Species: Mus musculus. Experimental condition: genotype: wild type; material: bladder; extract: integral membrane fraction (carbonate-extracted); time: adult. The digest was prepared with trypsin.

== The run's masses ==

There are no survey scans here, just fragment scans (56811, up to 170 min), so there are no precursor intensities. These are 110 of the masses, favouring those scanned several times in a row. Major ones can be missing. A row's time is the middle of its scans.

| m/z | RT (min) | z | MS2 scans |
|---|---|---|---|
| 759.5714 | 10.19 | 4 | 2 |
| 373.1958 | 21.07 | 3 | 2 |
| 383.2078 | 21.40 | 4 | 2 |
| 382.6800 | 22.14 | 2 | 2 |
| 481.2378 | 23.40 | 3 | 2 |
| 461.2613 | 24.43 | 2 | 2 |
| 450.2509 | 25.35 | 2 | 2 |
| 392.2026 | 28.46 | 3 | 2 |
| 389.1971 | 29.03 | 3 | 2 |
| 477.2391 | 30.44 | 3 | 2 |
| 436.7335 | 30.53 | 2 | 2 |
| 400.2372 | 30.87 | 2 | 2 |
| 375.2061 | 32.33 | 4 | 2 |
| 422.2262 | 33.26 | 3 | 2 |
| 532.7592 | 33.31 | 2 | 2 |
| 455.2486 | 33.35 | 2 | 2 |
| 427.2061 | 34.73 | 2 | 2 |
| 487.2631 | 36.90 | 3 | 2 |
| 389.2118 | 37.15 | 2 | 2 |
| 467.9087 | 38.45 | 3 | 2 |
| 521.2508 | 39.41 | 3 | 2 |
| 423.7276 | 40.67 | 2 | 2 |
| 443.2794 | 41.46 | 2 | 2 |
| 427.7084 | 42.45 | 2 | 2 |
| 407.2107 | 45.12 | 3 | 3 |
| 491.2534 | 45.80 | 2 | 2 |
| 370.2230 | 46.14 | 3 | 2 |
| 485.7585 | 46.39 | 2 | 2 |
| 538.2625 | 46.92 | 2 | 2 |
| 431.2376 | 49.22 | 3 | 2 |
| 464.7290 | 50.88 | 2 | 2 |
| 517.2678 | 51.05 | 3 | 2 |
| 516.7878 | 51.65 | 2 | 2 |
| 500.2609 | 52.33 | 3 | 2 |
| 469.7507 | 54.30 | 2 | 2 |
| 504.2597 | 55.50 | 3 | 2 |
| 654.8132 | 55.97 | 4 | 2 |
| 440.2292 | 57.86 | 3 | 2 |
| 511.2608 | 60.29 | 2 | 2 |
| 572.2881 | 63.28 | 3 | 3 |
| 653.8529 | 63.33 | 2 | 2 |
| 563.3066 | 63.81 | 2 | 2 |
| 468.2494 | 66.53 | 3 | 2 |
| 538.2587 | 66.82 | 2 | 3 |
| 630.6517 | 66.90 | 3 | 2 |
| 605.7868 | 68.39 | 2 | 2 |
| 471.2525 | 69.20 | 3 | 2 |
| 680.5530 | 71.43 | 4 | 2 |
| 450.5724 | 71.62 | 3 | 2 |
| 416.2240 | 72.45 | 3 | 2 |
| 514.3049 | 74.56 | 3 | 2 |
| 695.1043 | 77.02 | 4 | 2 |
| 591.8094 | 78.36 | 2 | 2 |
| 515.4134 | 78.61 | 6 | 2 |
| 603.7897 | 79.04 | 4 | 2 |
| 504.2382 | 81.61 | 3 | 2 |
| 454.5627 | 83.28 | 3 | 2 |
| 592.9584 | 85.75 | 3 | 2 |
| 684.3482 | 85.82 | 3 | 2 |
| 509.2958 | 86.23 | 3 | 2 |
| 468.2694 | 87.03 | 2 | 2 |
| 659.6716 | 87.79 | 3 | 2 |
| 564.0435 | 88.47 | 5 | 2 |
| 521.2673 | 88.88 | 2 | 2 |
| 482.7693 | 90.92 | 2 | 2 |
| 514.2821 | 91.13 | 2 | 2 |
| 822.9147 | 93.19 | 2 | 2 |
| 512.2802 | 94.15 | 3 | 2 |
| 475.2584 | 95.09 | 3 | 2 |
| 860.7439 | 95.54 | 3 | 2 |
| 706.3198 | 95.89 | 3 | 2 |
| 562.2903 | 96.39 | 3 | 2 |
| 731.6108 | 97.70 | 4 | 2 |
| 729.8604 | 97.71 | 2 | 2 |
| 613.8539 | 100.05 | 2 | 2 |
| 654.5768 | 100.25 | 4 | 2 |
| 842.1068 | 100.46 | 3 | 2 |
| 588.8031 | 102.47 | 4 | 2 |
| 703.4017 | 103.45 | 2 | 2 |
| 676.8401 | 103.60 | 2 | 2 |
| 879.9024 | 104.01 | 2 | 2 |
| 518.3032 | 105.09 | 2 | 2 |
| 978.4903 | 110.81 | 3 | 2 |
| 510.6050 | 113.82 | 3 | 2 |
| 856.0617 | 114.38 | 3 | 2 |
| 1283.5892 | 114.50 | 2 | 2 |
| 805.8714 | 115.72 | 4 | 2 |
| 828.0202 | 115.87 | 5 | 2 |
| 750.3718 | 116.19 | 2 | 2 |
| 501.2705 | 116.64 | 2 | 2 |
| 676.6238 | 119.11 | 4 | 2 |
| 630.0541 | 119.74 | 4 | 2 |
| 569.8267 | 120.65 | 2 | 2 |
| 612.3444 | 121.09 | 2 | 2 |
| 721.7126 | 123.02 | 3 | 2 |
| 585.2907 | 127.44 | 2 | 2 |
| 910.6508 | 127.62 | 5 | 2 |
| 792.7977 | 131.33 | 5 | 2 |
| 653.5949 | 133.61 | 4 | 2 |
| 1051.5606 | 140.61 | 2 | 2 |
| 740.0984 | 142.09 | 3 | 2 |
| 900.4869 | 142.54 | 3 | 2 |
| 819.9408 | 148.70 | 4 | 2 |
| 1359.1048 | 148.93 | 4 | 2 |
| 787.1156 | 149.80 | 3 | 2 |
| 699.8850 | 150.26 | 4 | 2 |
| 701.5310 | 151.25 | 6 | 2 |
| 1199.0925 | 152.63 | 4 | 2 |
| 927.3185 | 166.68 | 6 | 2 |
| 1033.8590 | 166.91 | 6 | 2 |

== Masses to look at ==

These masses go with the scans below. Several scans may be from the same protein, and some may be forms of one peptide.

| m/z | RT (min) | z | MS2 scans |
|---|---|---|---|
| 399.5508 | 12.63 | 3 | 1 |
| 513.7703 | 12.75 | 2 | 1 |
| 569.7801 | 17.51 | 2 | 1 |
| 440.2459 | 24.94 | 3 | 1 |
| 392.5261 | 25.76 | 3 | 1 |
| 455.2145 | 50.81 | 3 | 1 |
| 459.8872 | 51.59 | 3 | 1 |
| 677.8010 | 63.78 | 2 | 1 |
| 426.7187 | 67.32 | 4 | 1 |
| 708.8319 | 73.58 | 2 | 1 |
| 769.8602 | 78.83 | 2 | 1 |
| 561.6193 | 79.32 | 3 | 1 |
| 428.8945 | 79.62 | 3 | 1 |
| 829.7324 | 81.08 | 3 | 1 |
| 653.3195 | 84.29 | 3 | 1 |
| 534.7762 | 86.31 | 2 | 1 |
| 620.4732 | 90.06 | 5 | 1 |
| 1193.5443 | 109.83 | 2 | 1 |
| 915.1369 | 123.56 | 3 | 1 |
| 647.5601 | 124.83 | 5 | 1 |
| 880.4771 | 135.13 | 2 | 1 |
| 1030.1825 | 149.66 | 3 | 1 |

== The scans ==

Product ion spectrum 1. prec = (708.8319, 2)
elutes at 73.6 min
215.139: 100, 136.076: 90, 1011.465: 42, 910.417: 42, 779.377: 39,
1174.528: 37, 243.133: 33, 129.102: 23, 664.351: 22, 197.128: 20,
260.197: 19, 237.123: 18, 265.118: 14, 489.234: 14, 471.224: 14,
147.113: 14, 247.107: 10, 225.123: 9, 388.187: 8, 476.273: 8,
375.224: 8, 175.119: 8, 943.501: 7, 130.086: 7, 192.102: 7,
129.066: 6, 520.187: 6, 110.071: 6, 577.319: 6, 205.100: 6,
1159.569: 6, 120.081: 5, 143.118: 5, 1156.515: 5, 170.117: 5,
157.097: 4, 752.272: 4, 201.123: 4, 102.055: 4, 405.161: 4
Fragment ions: y(1) +K = 147.113 | y(2) +I = 260.197 | y(3) +D = 375.224 | y(4) +T = 476.273 | y(5) +T = 577.319 | y(6) +S = 664.351 | y(7) +D = 779.377 | y(8) +M = 910.417 | y(9) +T = 1011.465 | y(10) +Y = 1174.528 | b(2) +EI = 243.133 | y(1)-H2O = 129.102 | y(1)-NH3 = 130.086 | y(10)-H2O = 1156.515 | b(2)-H2O = 225.123 | b(3)-H2O = 388.187 | b(4)-H2O = 489.234 | a(1) = 102.055 | a(2) = 215.139 | int YT-CO = 237.123 | int YT-H2O = 247.107 | int YT = 265.118 | int DSTT = 405.161 | immonium Y = 136.076
Peptide matches:
  EIYTMDSTTDIK - 99%
Protein: Lysosome-associated membrane glycoprotein 1 (Lamp1, P11438)

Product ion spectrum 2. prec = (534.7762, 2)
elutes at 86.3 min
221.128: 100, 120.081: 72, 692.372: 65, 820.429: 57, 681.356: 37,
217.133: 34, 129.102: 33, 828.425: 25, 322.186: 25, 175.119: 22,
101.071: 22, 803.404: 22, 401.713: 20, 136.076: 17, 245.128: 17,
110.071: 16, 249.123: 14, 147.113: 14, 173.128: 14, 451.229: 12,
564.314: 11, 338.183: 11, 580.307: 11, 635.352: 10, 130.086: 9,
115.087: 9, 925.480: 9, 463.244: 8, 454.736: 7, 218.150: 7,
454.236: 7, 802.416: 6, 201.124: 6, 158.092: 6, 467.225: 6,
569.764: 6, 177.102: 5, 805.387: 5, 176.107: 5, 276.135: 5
Fragment ions: y(1) +R = 175.119 | y(2) +F = 322.186 | y(3) +E = 451.229 | y(4) +L = 564.314 | y(5) +A = 635.352 | y(6) +G = 692.372 | y(7) +Q = 820.429 | b(2) +TF = 249.123 | y(1)-NH3 = 158.092 | y(7)-H2O = 802.416 | y(7)-NH3 = 803.404 | y(7)-H2O(2+) = 401.713 | a(2) = 221.128 | int FQ = 276.135 | immonium Q = 101.071 | immonium F = 120.081
Peptide matches:
  TFQGALEFR - 99%
Protein: ATP-binding cassette sub-family B member 10, mitochondrial (Abcb10, Q9JI39)

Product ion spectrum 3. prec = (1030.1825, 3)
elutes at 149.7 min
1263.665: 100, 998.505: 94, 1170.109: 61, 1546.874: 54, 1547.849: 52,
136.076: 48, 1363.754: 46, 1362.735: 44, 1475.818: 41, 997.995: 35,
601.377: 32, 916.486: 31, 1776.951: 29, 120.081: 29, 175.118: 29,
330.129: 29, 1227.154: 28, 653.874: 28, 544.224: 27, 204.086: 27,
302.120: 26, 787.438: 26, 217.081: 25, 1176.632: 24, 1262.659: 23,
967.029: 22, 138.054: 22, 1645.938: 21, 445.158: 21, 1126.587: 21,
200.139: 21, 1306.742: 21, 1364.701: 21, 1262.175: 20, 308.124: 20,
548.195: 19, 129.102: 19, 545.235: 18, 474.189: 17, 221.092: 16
Fragment ions: y(1) +R = 175.118 | y(5) = 601.377 | y(7) +AD = 787.438 | y(8) +E = 916.486 | y(10) +FL = 1176.632 | y(11) +S = 1263.665 | y(12) +V = 1362.735 | y(13) +L = 1475.818 | y(14) +A = 1546.874 | y(15) +V = 1645.938 | y(16) +M = 1776.951 | y(18)(2+) +GV = 967.029 | y(21)(2+) +STM = 1126.587 | y(22)(2+) +S = 1170.109 | y(24)(2+) +AL = 1262.175 | b(2) +YG = 221.092 | b(3) +S = 308.124 | b(5)-H2O = 548.195 | int SE = 217.081 | int EEA = 330.129 | immonium F = 120.081 | immonium Y = 136.076
Peptide matches:
  YGSEEALSSTMGVMVALVSFLEADKNAIR - 99%
Protein: Vacuolar fusion protein MON1 homolog A (Mon1a, Q6PDG8)

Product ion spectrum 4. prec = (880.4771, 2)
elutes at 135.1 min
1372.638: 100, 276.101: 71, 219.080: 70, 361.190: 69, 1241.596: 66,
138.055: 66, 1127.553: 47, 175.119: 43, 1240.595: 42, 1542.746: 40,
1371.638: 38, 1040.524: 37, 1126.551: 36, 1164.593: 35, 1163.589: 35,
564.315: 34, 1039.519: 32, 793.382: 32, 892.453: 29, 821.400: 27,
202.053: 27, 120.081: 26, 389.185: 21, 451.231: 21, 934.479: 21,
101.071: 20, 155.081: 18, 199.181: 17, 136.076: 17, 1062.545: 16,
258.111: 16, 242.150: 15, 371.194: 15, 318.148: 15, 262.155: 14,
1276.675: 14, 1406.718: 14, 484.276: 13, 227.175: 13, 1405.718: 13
Fragment ions: y(1) +R = 175.119 | y(7) = 821.400 | y(8) +L = 934.479 | y(9) +Q = 1062.545 | y(10) +T = 1163.589 | y(11) +L = 1276.675 | y(12) +E = 1405.718 | b(2) +IL = 227.175 | b(4) +QE = 484.276 | a(2) = 199.181 | immonium Q = 101.071 | y(10) isotope = 1164.593 | y(12) isotope = 1406.718
Peptide matches:
  ILQELTQLTDELTSR - 99%
Protein: CD209 antigen-like protein B (Cd209b, Q8CJ91)

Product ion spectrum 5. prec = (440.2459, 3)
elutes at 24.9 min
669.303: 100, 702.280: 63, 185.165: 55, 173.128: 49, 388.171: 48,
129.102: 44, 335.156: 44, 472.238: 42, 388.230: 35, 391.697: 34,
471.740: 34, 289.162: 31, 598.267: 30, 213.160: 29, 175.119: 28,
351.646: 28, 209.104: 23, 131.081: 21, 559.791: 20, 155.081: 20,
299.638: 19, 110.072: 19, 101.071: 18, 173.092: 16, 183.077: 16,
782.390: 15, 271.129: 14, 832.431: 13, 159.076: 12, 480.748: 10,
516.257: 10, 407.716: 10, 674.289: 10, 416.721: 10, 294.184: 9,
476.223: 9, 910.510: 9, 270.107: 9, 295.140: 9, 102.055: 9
Fragment ions: y(7) = 910.510 | y(1)-H2O = 129.102 | a(2) = 173.128 | immonium Q = 101.071 | immonium H = 110.072
Peptide matches:
  TVAHIQTVQH[+57.0215]K - 35%
  something else - 65%
Protein: Long-chain specific acyl-CoA dehydrogenase, mitochondrial (Acadl, P51174), if the peptide is right

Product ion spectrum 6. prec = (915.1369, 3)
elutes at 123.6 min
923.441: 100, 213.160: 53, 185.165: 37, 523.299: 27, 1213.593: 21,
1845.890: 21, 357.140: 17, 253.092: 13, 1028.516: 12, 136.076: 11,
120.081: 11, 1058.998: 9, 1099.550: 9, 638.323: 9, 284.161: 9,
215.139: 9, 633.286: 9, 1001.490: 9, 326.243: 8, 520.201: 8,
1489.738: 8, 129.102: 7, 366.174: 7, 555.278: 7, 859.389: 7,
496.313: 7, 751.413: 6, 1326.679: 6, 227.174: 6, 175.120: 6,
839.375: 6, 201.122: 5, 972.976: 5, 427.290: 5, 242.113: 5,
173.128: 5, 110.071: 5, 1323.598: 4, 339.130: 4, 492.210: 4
Fragment ions: y(4) = 523.299 | y(5) +D = 638.323 | y(6) +I = 751.413 | y(8) +NY = 1028.516 | y(9) +A = 1099.550 | y(10) +N = 1213.593 | y(11) +I = 1326.679 | y(12) +Y = 1489.738 | y(16) = 1845.890 | y(16)(2+) = 923.441 | y(17)(2+) +V = 972.976 | y(18)(2+) +G = 1001.490 | y(19)(2+) +D = 1058.998 | b(2) +VL = 213.160 | b(3) +L = 326.243 | b(4) +T = 427.290 | y(1)-H2O = 129.102 | b(5)-H2O = 496.313 | a(2) = 185.165 | int SI-CO = 173.128 | int SI = 201.122 | int LT = 215.139 | int LL = 227.174 | int PGS = 242.113 | int PGSD = 357.140 | int PGSDY = 520.201 | int PGSDYI = 633.286 | immonium Y = 136.076
Peptide matches:
  VLLTSIDGVPGSDYINANYIDGYRK - 99%
Protein: Receptor-type tyrosine-protein phosphatase F (Ptprf, A2A8L5)

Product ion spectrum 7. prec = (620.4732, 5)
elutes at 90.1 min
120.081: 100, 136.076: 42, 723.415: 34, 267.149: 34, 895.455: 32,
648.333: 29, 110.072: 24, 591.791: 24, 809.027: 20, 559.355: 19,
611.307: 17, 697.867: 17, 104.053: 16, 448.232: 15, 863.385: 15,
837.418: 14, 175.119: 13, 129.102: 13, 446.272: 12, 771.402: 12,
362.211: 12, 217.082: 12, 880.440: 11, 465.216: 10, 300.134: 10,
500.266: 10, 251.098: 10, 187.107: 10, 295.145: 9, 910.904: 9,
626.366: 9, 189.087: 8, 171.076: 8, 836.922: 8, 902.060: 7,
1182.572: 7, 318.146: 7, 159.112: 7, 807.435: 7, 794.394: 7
Fragment ions: y(1) +R = 175.119 | y(8) = 895.455 | y(8)(2+) = 448.232 | y(21)(3+) = 809.027 | y(22)(3+) +Y = 863.385 | b(2) +FF = 295.145 | a(2) = 267.149 | int SV-CO = 159.112 | int SV = 187.107 | int TD-CO = 189.087 | int TD = 217.082 | immonium H = 110.072 | immonium F = 120.081 | immonium Y = 136.076
Peptide matches:
  FFTDYGC[+71.0371]DIEHGSVC[+57.0215]TYHPGAVHC[+57.0215]VR - 30%
  something else - 70%
Protein: Sushi domain-containing protein 2 (Susd2, Q9DBX3), if the peptide is right

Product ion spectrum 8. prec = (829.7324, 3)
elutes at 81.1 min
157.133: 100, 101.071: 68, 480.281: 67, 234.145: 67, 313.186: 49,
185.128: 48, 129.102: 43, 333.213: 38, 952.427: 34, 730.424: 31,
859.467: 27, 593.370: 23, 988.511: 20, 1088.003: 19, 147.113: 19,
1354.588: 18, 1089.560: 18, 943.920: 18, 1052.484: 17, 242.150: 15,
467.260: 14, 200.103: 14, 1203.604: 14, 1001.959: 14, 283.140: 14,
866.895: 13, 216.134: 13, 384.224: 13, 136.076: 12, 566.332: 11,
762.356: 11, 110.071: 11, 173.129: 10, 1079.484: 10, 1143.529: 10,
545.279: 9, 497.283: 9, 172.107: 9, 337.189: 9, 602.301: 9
Fragment ions: y(1) +K = 147.113 | y(2) +S = 234.145 | y(3) +V = 333.213 | y(4) +F = 480.281 | y(5) +I = 593.370 | y(6) +H = 730.424 | y(7) +E = 859.467 | y(8) +E = 988.511 | y(9) +T = 1089.560 | y(9)(2+) = 545.279 | y(10) +N = 1203.604 | y(10)(2+) = 602.301 | y(11) +C[+47.9847] = 1354.588 | y(14)(2+) +SYK = 866.895 | y(16)(2+) +GN = 952.427 | y(17)(2+) +V = 1001.959 | y(18)(2+) +T = 1052.484 | y(19)(2+) +A = 1088.003 | b(2) +AL = 185.128 | b(3) +Q = 313.186 | b(4) +A = 384.224 | y(1)-H2O = 129.102 | y(2)-H2O = 216.134 | y(16)-NH3(2+) = 943.920 | y(19)-NH3(2+) = 1079.484 | y(20)-NH3(2+) = 1143.529 | b(5)-H2O = 467.260 | b(6)-H2O = 566.332 | a(2) = 157.133 | int QA-CO = 172.107 | int QA = 200.103 | int LQ = 242.150 | int HIFV = 497.283 | immonium Q = 101.071 | immonium H = 110.071 | immonium Y = 136.076
Peptide matches:
  ALQATVGNSYKC[+47.9847]NTEEHIFVSK - 90%
Protein: Lysosome-associated membrane glycoprotein 1 (Lamp1, P11438)

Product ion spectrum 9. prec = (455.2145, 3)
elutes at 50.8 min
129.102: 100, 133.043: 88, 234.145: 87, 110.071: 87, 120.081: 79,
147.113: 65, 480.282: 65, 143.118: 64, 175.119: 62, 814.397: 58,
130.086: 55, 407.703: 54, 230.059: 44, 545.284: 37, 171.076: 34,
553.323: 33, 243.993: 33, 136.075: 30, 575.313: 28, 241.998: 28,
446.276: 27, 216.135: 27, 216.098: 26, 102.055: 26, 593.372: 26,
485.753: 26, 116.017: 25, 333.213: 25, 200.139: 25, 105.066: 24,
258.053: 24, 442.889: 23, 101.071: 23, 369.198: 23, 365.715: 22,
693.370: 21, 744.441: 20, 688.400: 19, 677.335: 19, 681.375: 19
Against scan 8, the neutral mass is about 1123.55 Da lighter. Recurring here: that scan's y(1), y(2), y(3), y(4) and y(9)(2+).
Fragment ions: y(1) +K = 147.113 | y(2) +S = 234.145 | y(3) +V = 333.213 | y(4) +F = 480.282 | y(6)(2+) +HI = 365.715 | y(9)(2+) +TEE = 545.284 | y(1)-H2O = 129.102 | y(1)-NH3 = 130.086 | y(2)-H2O = 216.135 | y(8)-H2O(2+) = 485.753 | b(2)-NH3 = 258.053 | a(1) = 133.043 | int NT = 216.098 | immonium E = 102.055 | immonium H = 110.071 | immonium F = 120.081
Peptide matches:
  C[+57.0215]NTEEHIFVSK - 99%
Protein: Lysosome-associated membrane glycoprotein 1 (Lamp1, P11438)

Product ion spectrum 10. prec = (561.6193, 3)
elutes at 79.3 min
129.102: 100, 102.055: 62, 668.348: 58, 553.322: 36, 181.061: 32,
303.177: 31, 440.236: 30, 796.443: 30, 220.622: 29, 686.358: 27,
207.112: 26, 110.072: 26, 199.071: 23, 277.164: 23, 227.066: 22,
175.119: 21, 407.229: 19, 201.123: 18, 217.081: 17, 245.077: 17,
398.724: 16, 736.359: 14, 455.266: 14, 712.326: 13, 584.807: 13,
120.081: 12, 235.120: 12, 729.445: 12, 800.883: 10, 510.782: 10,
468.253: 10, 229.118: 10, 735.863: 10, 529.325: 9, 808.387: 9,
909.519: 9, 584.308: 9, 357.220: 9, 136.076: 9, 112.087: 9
Fragment ions: y(3) +PYK = 407.229 | y(6) +AAH = 686.358 | y(1)-H2O = 129.102 | a(2) = 207.112 | immonium H = 110.072 | immonium F = 120.081 | immonium Y = 136.076
Peptide matches:
  SFPHAGTWLAAHPYK - 60%
  something else - 40%
Protein: Sushi domain-containing protein 2 (Susd2, Q9DBX3), if the peptide is right
Probable co-eluting peptide: EDESIRPFKVETSDEEIKDLHQR, charge 5, m/z 560.88; its peaks: y(1) = 175.119 | b(2) = 245.077 | y(2) = 303.177 | y(3) = 440.236 | y(4) = 553.322 | y(5) = 668.348 | y(6) = 796.443

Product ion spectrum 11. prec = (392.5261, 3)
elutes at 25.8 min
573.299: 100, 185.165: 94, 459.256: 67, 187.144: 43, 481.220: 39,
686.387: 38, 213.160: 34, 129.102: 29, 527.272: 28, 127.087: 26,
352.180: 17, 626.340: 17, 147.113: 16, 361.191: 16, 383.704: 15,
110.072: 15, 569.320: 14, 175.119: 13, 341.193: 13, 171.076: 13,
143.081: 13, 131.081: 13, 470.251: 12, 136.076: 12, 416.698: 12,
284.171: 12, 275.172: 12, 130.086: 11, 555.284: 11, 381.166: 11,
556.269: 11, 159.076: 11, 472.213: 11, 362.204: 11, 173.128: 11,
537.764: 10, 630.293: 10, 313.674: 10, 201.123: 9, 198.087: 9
Fragment ions: y(1) +R = 175.119 | y(6)(2+) = 352.180 | y(7)(2+) +E = 416.698 | y(8)(2+) +E = 481.220 | y(9)(2+) +L = 537.764 | y(8)-H2O(2+) = 472.213 | a(2) = 187.144
Peptide matches:
  TLEEAGDRER - 99%
Protein: AHNAK nucleoprotein 2 (Ahnak2, A0A7N9VR94)
Probable co-eluting peptide: VLNPSGAK, charge 2, m/z 393.23; its peaks: y(1) = 147.113 | b(2) = 213.160 | y(3) = 275.172 | y(4) = 362.204 | y(5) = 459.256 | y(6) = 573.299 | y(7) = 686.387

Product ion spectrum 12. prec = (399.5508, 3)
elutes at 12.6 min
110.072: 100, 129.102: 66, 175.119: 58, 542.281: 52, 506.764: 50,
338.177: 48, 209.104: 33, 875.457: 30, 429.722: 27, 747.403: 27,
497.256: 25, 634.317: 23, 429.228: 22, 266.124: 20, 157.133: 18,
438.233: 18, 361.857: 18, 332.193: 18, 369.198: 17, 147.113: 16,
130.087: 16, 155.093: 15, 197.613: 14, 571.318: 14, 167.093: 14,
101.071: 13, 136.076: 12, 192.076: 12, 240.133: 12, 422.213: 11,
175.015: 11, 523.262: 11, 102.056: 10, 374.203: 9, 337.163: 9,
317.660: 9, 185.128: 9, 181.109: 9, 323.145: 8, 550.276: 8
Fragment ions: y(1) +R = 175.119 | y(2) +H[+57.0215] = 369.198 | y(3) +Q = 497.256 | y(4) +H = 634.317 | y(4)(2+) = 317.660 | y(5) +L = 747.403 | y(5)(2+) = 374.203 | y(6) +Q = 875.457 | y(6)(2+) = 438.233 | y(7)(2+) +H = 506.764 | y(7)(3+) = 338.177 | y(8)(2+) +A = 542.281 | y(8)(3+) = 361.857 | b(2) +IA = 185.128 | y(6)-NH3(2+) = 429.722 | a(2) = 157.133 | int AH-CO = 181.109 | int AH = 209.104 | int HQ = 266.124 | int QH[+57.0215] = 323.145 | int AHQ = 337.163 | immonium Q = 101.071 | immonium H = 110.072
Peptide matches:
  IAHQLHQH[+57.0215]R - 90%
Protein: Sushi domain-containing protein 2 (Susd2, Q9DBX3)

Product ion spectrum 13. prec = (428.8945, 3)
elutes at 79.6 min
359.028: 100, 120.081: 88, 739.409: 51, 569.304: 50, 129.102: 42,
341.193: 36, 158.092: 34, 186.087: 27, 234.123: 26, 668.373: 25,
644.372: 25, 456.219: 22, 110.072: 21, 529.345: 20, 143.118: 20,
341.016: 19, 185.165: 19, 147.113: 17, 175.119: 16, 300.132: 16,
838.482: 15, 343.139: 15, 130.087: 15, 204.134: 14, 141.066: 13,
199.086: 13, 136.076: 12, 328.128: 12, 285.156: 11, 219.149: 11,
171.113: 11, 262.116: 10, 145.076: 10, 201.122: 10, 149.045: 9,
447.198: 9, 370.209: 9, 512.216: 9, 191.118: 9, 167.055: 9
Fragment ions: y(1) +K = 147.113 | y(2) +G = 204.134 | y(3) +H = 341.193 | y(4) +D = 456.219 | y(5) +L = 569.304 | y(5)(2+) = 285.156 | y(6) +V = 668.373 | y(7) +A = 739.409 | y(7)(2+) = 370.209 | y(8) +V = 838.482 | b(2) +NA = 186.087 | b(3) +N = 300.132 | b(4) +F = 447.198 | y(1)-H2O = 129.102 | y(1)-NH3 = 130.087 | a(2) = 158.092 | int VA-CO = 143.118 | int VA = 171.113 | int NF-CO = 234.123 | int NF = 262.116 | immonium H = 110.072 | immonium F = 120.081
Peptide matches:
  NANFVAVLDHGK - 99%
Protein: ATP-binding cassette sub-family B member 10, mitochondrial (Abcb10, Q9JI39)

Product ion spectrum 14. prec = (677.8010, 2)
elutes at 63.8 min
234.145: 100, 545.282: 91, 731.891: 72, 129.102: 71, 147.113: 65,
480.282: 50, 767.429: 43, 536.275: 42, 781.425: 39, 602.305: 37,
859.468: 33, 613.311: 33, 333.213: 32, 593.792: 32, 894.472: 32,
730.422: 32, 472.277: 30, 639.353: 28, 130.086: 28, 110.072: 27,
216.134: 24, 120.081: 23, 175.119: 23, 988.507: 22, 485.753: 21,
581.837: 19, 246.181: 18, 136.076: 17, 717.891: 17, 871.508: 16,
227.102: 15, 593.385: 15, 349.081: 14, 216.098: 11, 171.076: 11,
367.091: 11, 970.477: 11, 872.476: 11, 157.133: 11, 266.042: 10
Compared with scan 9, this peptide measures about 9.03 Da lighter. The peaks in common include scan 9's y(1), y(2), y(3), y(4) and y(9)(2+).
Fragment ions: y(1) +K = 147.113 | y(2) +S = 234.145 | y(3) +V = 333.213 | y(4) +F = 480.282 | y(6) +HI = 730.422 | y(7) +E = 859.468 | y(8) +E = 988.507 | y(9)(2+) +T = 545.282 | y(10)(2+) +N = 602.305 | b(2) +C[+47.9847]N = 266.042 | b(3) +T = 367.091 | y(1)-H2O = 129.102 | y(1)-NH3 = 130.086 | y(2)-H2O = 216.134 | y(8)-H2O(2+) = 485.753 | y(9)-H2O(2+) = 536.275 | y(10)-NH3(2+) = 593.792 | b(3)-H2O = 349.081 | int NT = 216.098 | immonium H = 110.072 | immonium F = 120.081
Peptide matches:
  C[+47.9847]NTEEHIFVSK - 90%
Protein: Lysosome-associated membrane glycoprotein 1 (Lamp1, P11438)

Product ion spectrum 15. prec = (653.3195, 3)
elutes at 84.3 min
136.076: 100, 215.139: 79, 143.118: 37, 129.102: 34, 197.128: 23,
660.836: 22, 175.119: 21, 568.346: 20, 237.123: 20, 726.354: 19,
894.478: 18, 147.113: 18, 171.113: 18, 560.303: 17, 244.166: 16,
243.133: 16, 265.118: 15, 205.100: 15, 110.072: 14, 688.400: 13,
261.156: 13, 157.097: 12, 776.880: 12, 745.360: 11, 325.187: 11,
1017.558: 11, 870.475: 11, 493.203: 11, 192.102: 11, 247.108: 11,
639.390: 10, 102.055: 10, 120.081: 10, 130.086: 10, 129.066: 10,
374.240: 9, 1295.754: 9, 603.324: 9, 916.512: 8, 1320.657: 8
Compared with scan 1, the neutral mass is about 541.29 Da heavier. Recurring here: that scan's b(2) and y(1). Moved by the same mass: scan 1's y(3) to 916.512 (y(8) here), y(4) to 1017.558 (y(9) here), y(7) to 1320.657 (y(12) here).
Fragment ions: y(1) +K = 147.113 | y(2) +N = 261.156 | y(3) +I = 374.240 | y(5) +AD = 560.303 | y(6) +K = 688.400 | y(8) +DI = 916.512 | y(9) +T = 1017.558 | y(11)(2+) +ST = 603.324 | y(12) +D = 1320.657 | y(12)(2+) = 660.836 | y(13)(2+) +M = 726.354 | y(14)(2+) +T = 776.880 | b(2) +EI = 243.133 | y(1)-H2O = 129.102 | y(1)-NH3 = 130.086 | a(1) = 102.055 | a(2) = 215.139 | int YT-CO = 237.123 | int YT-H2O = 247.108 | int YT = 265.118 | immonium Y = 136.076
Peptide matches:
  EIYTMDSTTDIKADINK - 99%
Protein: Lysosome-associated membrane glycoprotein 1 (Lamp1, P11438)

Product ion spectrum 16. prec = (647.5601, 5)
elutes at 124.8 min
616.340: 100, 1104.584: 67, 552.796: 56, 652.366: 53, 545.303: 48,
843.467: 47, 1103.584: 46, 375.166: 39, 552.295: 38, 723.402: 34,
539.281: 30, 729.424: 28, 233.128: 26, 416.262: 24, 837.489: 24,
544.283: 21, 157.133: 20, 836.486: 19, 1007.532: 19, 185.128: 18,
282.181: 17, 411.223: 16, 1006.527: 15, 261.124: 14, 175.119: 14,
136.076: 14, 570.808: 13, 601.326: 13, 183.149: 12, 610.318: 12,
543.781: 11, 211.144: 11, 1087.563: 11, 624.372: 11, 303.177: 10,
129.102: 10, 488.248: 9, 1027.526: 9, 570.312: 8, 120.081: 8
Fragment ions: none made
Peptide matches: none found
A peptide near this m/z would explain some peaks: IAPLAEGALPYNLAELQR, charge 3, m/z 647.03; its peaks: y(1) = 175.119 | b(2) = 185.128 | b(3) = 282.181 | y(2) = 303.177 | y(3) = 416.262 | y(4) = 545.303 | y(5) = 616.340 | b(7) = 652.366 | b(8) = 723.402 | y(6) = 729.424 | b(9) = 836.486 | y(7) = 843.467 | y(8) = 1006.527 | y(9) = 1103.584

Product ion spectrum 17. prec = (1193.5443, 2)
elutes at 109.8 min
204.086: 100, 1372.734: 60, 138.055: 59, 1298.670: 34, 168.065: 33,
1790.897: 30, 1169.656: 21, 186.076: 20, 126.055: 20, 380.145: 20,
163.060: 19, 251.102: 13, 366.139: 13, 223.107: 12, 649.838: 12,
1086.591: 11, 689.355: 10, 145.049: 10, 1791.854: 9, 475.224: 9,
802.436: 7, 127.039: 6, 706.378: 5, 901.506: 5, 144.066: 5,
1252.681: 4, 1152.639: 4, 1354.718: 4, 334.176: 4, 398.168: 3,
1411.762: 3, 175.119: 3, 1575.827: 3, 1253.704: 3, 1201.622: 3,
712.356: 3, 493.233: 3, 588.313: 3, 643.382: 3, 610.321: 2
Fragment ions: none made
Peptide matches: no reliable match

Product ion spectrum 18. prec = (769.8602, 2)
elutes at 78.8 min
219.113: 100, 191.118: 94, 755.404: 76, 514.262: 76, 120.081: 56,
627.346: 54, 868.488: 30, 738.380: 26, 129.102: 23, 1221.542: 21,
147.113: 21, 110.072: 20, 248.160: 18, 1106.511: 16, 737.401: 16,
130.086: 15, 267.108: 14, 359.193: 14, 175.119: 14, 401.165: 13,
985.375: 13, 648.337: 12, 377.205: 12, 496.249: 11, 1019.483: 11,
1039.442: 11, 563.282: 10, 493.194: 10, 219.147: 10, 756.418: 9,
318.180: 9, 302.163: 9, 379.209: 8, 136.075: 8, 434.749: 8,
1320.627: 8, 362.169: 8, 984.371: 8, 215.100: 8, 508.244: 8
Fragment ions: y(1) +K = 147.113 | y(2) +T = 248.160 | y(3) +E = 377.205 | y(4) +H = 514.262 | y(5) +L = 627.346 | y(6) +Q = 755.404 | y(7) +L = 868.488 | y(7)(2+) = 434.749 | y(8) +C[+47.9847] = 1019.483 | y(9) +S = 1106.511 | y(10) +D = 1221.542 | b(2) +AF = 219.113 | b(3) +V = 318.180 | y(1)-H2O = 129.102 | y(1)-NH3 = 130.086 | y(3)-H2O = 359.193 | y(4)-H2O = 496.249 | y(6)-H2O = 737.401 | y(6)-NH3 = 738.380 | a(2) = 191.118 | int HE = 267.108 | int FVD = 362.169 | int QLH = 379.209 | immonium H = 110.072 | immonium F = 120.081
Peptide matches:
  AFVDSC[+47.9847]LQLHETK - 90%
Protein: Long-chain specific acyl-CoA dehydrogenase, mitochondrial (Acadl, P51174)

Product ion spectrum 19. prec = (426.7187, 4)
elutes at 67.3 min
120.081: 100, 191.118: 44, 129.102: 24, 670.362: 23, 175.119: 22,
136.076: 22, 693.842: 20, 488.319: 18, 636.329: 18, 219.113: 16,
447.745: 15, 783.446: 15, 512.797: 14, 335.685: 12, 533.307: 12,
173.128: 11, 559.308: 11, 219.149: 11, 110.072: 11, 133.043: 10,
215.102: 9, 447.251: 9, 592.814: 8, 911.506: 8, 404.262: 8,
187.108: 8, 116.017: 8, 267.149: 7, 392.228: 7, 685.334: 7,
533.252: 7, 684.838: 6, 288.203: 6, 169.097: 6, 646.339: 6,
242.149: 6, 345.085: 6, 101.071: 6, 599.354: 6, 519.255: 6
Fragment ions: y(1) +R = 175.119 | y(3) +TK = 404.262 | y(4) +E = 533.307 | y(5) +H = 670.362 | y(5)(2+) = 335.685 | y(6) +L = 783.446 | y(6)(2+) = 392.228 | y(7) +Q = 911.506 | y(8)(2+) +L = 512.797 | y(9)(2+) +C[+57.0215] = 592.814 | y(10)(2+) +S = 636.329 | y(11)(2+) +D = 693.842 | b(2) +AF = 219.113 | y(7)-H2O(2+) = 447.251 | y(7)-NH3(2+) = 447.745 | y(11)-H2O(2+) = 684.838 | y(11)-NH3(2+) = 685.334 | a(2) = 191.118 | int VD-CO = 187.108 | int VD = 215.102 | int LQ = 242.149 | immonium Q = 101.071 | immonium H = 110.072 | immonium F = 120.081 | immonium C(cam) = 133.043
Peptide matches:
  AFVDSC[+57.0215]LQLHETKR - 99%
Protein: Long-chain specific acyl-CoA dehydrogenase, mitochondrial (Acadl, P51174)

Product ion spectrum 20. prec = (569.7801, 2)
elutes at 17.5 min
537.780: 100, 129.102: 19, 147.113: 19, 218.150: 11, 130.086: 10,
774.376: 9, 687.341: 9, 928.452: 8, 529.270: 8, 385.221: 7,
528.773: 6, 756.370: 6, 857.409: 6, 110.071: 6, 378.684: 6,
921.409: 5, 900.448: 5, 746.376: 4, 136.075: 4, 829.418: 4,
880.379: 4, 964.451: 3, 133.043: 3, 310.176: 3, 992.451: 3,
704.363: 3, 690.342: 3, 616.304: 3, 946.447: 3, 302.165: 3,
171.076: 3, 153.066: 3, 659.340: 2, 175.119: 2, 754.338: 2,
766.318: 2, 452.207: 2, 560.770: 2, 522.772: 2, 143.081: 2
Fragment ions: y(1) +K = 147.113 | y(2) +A = 218.150 | y(8) = 754.338 | b(3) +RLD = 385.221 | b(5) +SG = 529.270 | b(6) +S = 616.304 | b(7) +A = 687.341 | b(8) +S = 774.376 | b(9) +M[+15.9949] = 921.409 | b(10) +A = 992.451 | y(1)-H2O = 129.102 | y(1)-NH3 = 130.086 | y(8)-CH4SO = 690.342 | b(8)-H2O = 756.370 | b(8)-H2O(2+) = 378.684 | b(9)-CH4SO = 857.409 | b(9)-H2O(2+) = 452.207 | b(10)-CH4SO = 928.452 | a(8) = 746.376 | a(10) = 964.451 | precursor-CH4SO(2+) = 537.780 | precursor-H2O(2+) = 560.770
Peptide matches:
  RLDSGSASM[+15.9949]AK - 99%
Protein: Long-chain specific acyl-CoA dehydrogenase, mitochondrial (Acadl, P51174)

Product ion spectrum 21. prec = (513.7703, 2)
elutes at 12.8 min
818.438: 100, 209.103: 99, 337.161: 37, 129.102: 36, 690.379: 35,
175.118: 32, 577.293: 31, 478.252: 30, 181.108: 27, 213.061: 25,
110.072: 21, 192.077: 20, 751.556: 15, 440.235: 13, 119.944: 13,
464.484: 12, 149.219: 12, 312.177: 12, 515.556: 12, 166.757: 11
Fragment ions: y(1) +R = 175.118 | y(2) +H = 312.177 | y(3) +Q = 440.235 | y(4) +H = 577.293 | y(5) +L = 690.379 | y(6) +Q = 818.438 | y(7)(2+) +H = 478.252 | b(2) +AH = 209.103 | b(3) +Q = 337.161 | a(2) = 181.108 | immonium H = 110.072
Peptide matches:
  AHQLHQHR - 99%
Protein: Sushi domain-containing protein 2 (Susd2, Q9DBX3)

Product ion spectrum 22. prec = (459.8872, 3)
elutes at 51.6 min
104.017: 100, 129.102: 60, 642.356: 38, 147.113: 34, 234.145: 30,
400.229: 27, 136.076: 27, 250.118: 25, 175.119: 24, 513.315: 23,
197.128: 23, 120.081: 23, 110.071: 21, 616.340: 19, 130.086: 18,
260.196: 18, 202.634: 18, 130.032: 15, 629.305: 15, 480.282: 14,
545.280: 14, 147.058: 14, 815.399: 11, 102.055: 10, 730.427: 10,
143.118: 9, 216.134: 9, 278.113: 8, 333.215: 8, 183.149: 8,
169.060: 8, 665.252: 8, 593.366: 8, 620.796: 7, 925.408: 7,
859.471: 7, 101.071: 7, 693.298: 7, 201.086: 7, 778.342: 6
Against scan 9, the neutral mass is about 14.02 Da heavier. The peaks in common include that scan's y(1), y(2), y(3), y(4) and y(9)(2+).
Fragment ions: y(1) +K = 147.113 | y(2) +S = 234.145 | y(3) +V = 333.215 | y(4) +F = 480.282 | y(5) +I = 593.366 | y(6) +H = 730.427 | y(7) +E = 859.471 | y(9)(2+) +TE = 545.280 | y(1)-H2O = 129.102 | y(1)-NH3 = 130.086 | y(2)-H2O = 216.134 | a(1) = 147.058 | immonium E = 102.055 | immonium H = 110.071 | immonium F = 120.081
Peptide matches:
  C[+71.0371]NTEEHIFVSK - 70%
  something else - 30%
Protein: Lysosome-associated membrane glycoprotein 1 (Lamp1, P11438), if the peptide is right

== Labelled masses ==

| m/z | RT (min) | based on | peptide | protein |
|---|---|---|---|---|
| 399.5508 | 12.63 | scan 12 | IAHQLHQH[+57.0215]R | Susd2 |
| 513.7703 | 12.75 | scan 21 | AHQLHQHR | Susd2 |
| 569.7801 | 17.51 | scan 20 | RLDSGSASM[+15.9949]AK | Acadl |
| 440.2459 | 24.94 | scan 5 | TVAHIQTVQH[+57.0215]K (only a guess) | Acadl, if the peptide is right |
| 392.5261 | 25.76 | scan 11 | TLEEAGDRER | Ahnak2 |
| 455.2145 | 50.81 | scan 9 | C[+57.0215]NTEEHIFVSK | Lamp1 |
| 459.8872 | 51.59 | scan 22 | C[+71.0371]NTEEHIFVSK (uncertain) | Lamp1, if the peptide is right |
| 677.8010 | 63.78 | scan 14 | C[+47.9847]NTEEHIFVSK | Lamp1 |
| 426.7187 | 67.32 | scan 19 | AFVDSC[+57.0215]LQLHETKR | Acadl |
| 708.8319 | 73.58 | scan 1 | EIYTMDSTTDIK | Lamp1 |
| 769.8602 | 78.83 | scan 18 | AFVDSC[+47.9847]LQLHETK | Acadl |
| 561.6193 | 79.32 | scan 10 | SFPHAGTWLAAHPYK (uncertain) | Susd2, if the peptide is right |
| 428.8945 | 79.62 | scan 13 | NANFVAVLDHGK | Abcb10 |
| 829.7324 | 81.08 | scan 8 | ALQATVGNSYKC[+47.9847]NTEEHIFVSK | Lamp1 |
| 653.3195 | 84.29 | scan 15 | EIYTMDSTTDIKADINK | Lamp1 |
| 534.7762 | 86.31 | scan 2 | TFQGALEFR | Abcb10 |
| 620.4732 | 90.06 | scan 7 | FFTDYGC[+71.0371]DIEHGSVC[+57.0215]TYHPGAVHC[+57.0215]VR (only a guess) | Susd2, if the peptide is right |
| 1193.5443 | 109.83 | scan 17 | not assigned | - |
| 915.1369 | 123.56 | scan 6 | VLLTSIDGVPGSDYINANYIDGYRK | Ptprf |
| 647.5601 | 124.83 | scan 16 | not assigned | - |
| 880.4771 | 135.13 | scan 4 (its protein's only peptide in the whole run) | ILQELTQLTDELTSR | Cd209b (rests on one peptide) |
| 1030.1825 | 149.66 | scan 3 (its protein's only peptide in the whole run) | YGSEEALSSTMGVMVALVSFLEADKNAIR | Mon1a (rests on one peptide) |

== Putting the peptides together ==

- Scans 1, 8, 9, 14 and 15: 4 peptides of Lysosome-associated membrane glycoprotein 1 (Lamp1, P11438). These scans cover residues 129-145 and 316-337 of its 406 residues. Scan 22 may belong here too.
- Scans 2 and 13: 2 peptides of ATP-binding cassette sub-family B member 10, mitochondrial (Abcb10, Q9JI39). These scans cover residues 452-460 and 662-673 of its 715 residues.
- Scans 12 and 21: 2 peptides of Sushi domain-containing protein 2 (Susd2, Q9DBX3). These scans cover residues 704-712 of its 820 residues. Scans 7 and 10 may belong here too.
- Scans 18, 19 and 20: 3 peptides of Long-chain specific acyl-CoA dehydrogenase, mitochondrial (Acadl, P51174). These scans cover residues 346-369 of its 430 residues. Scan 5 may belong here too.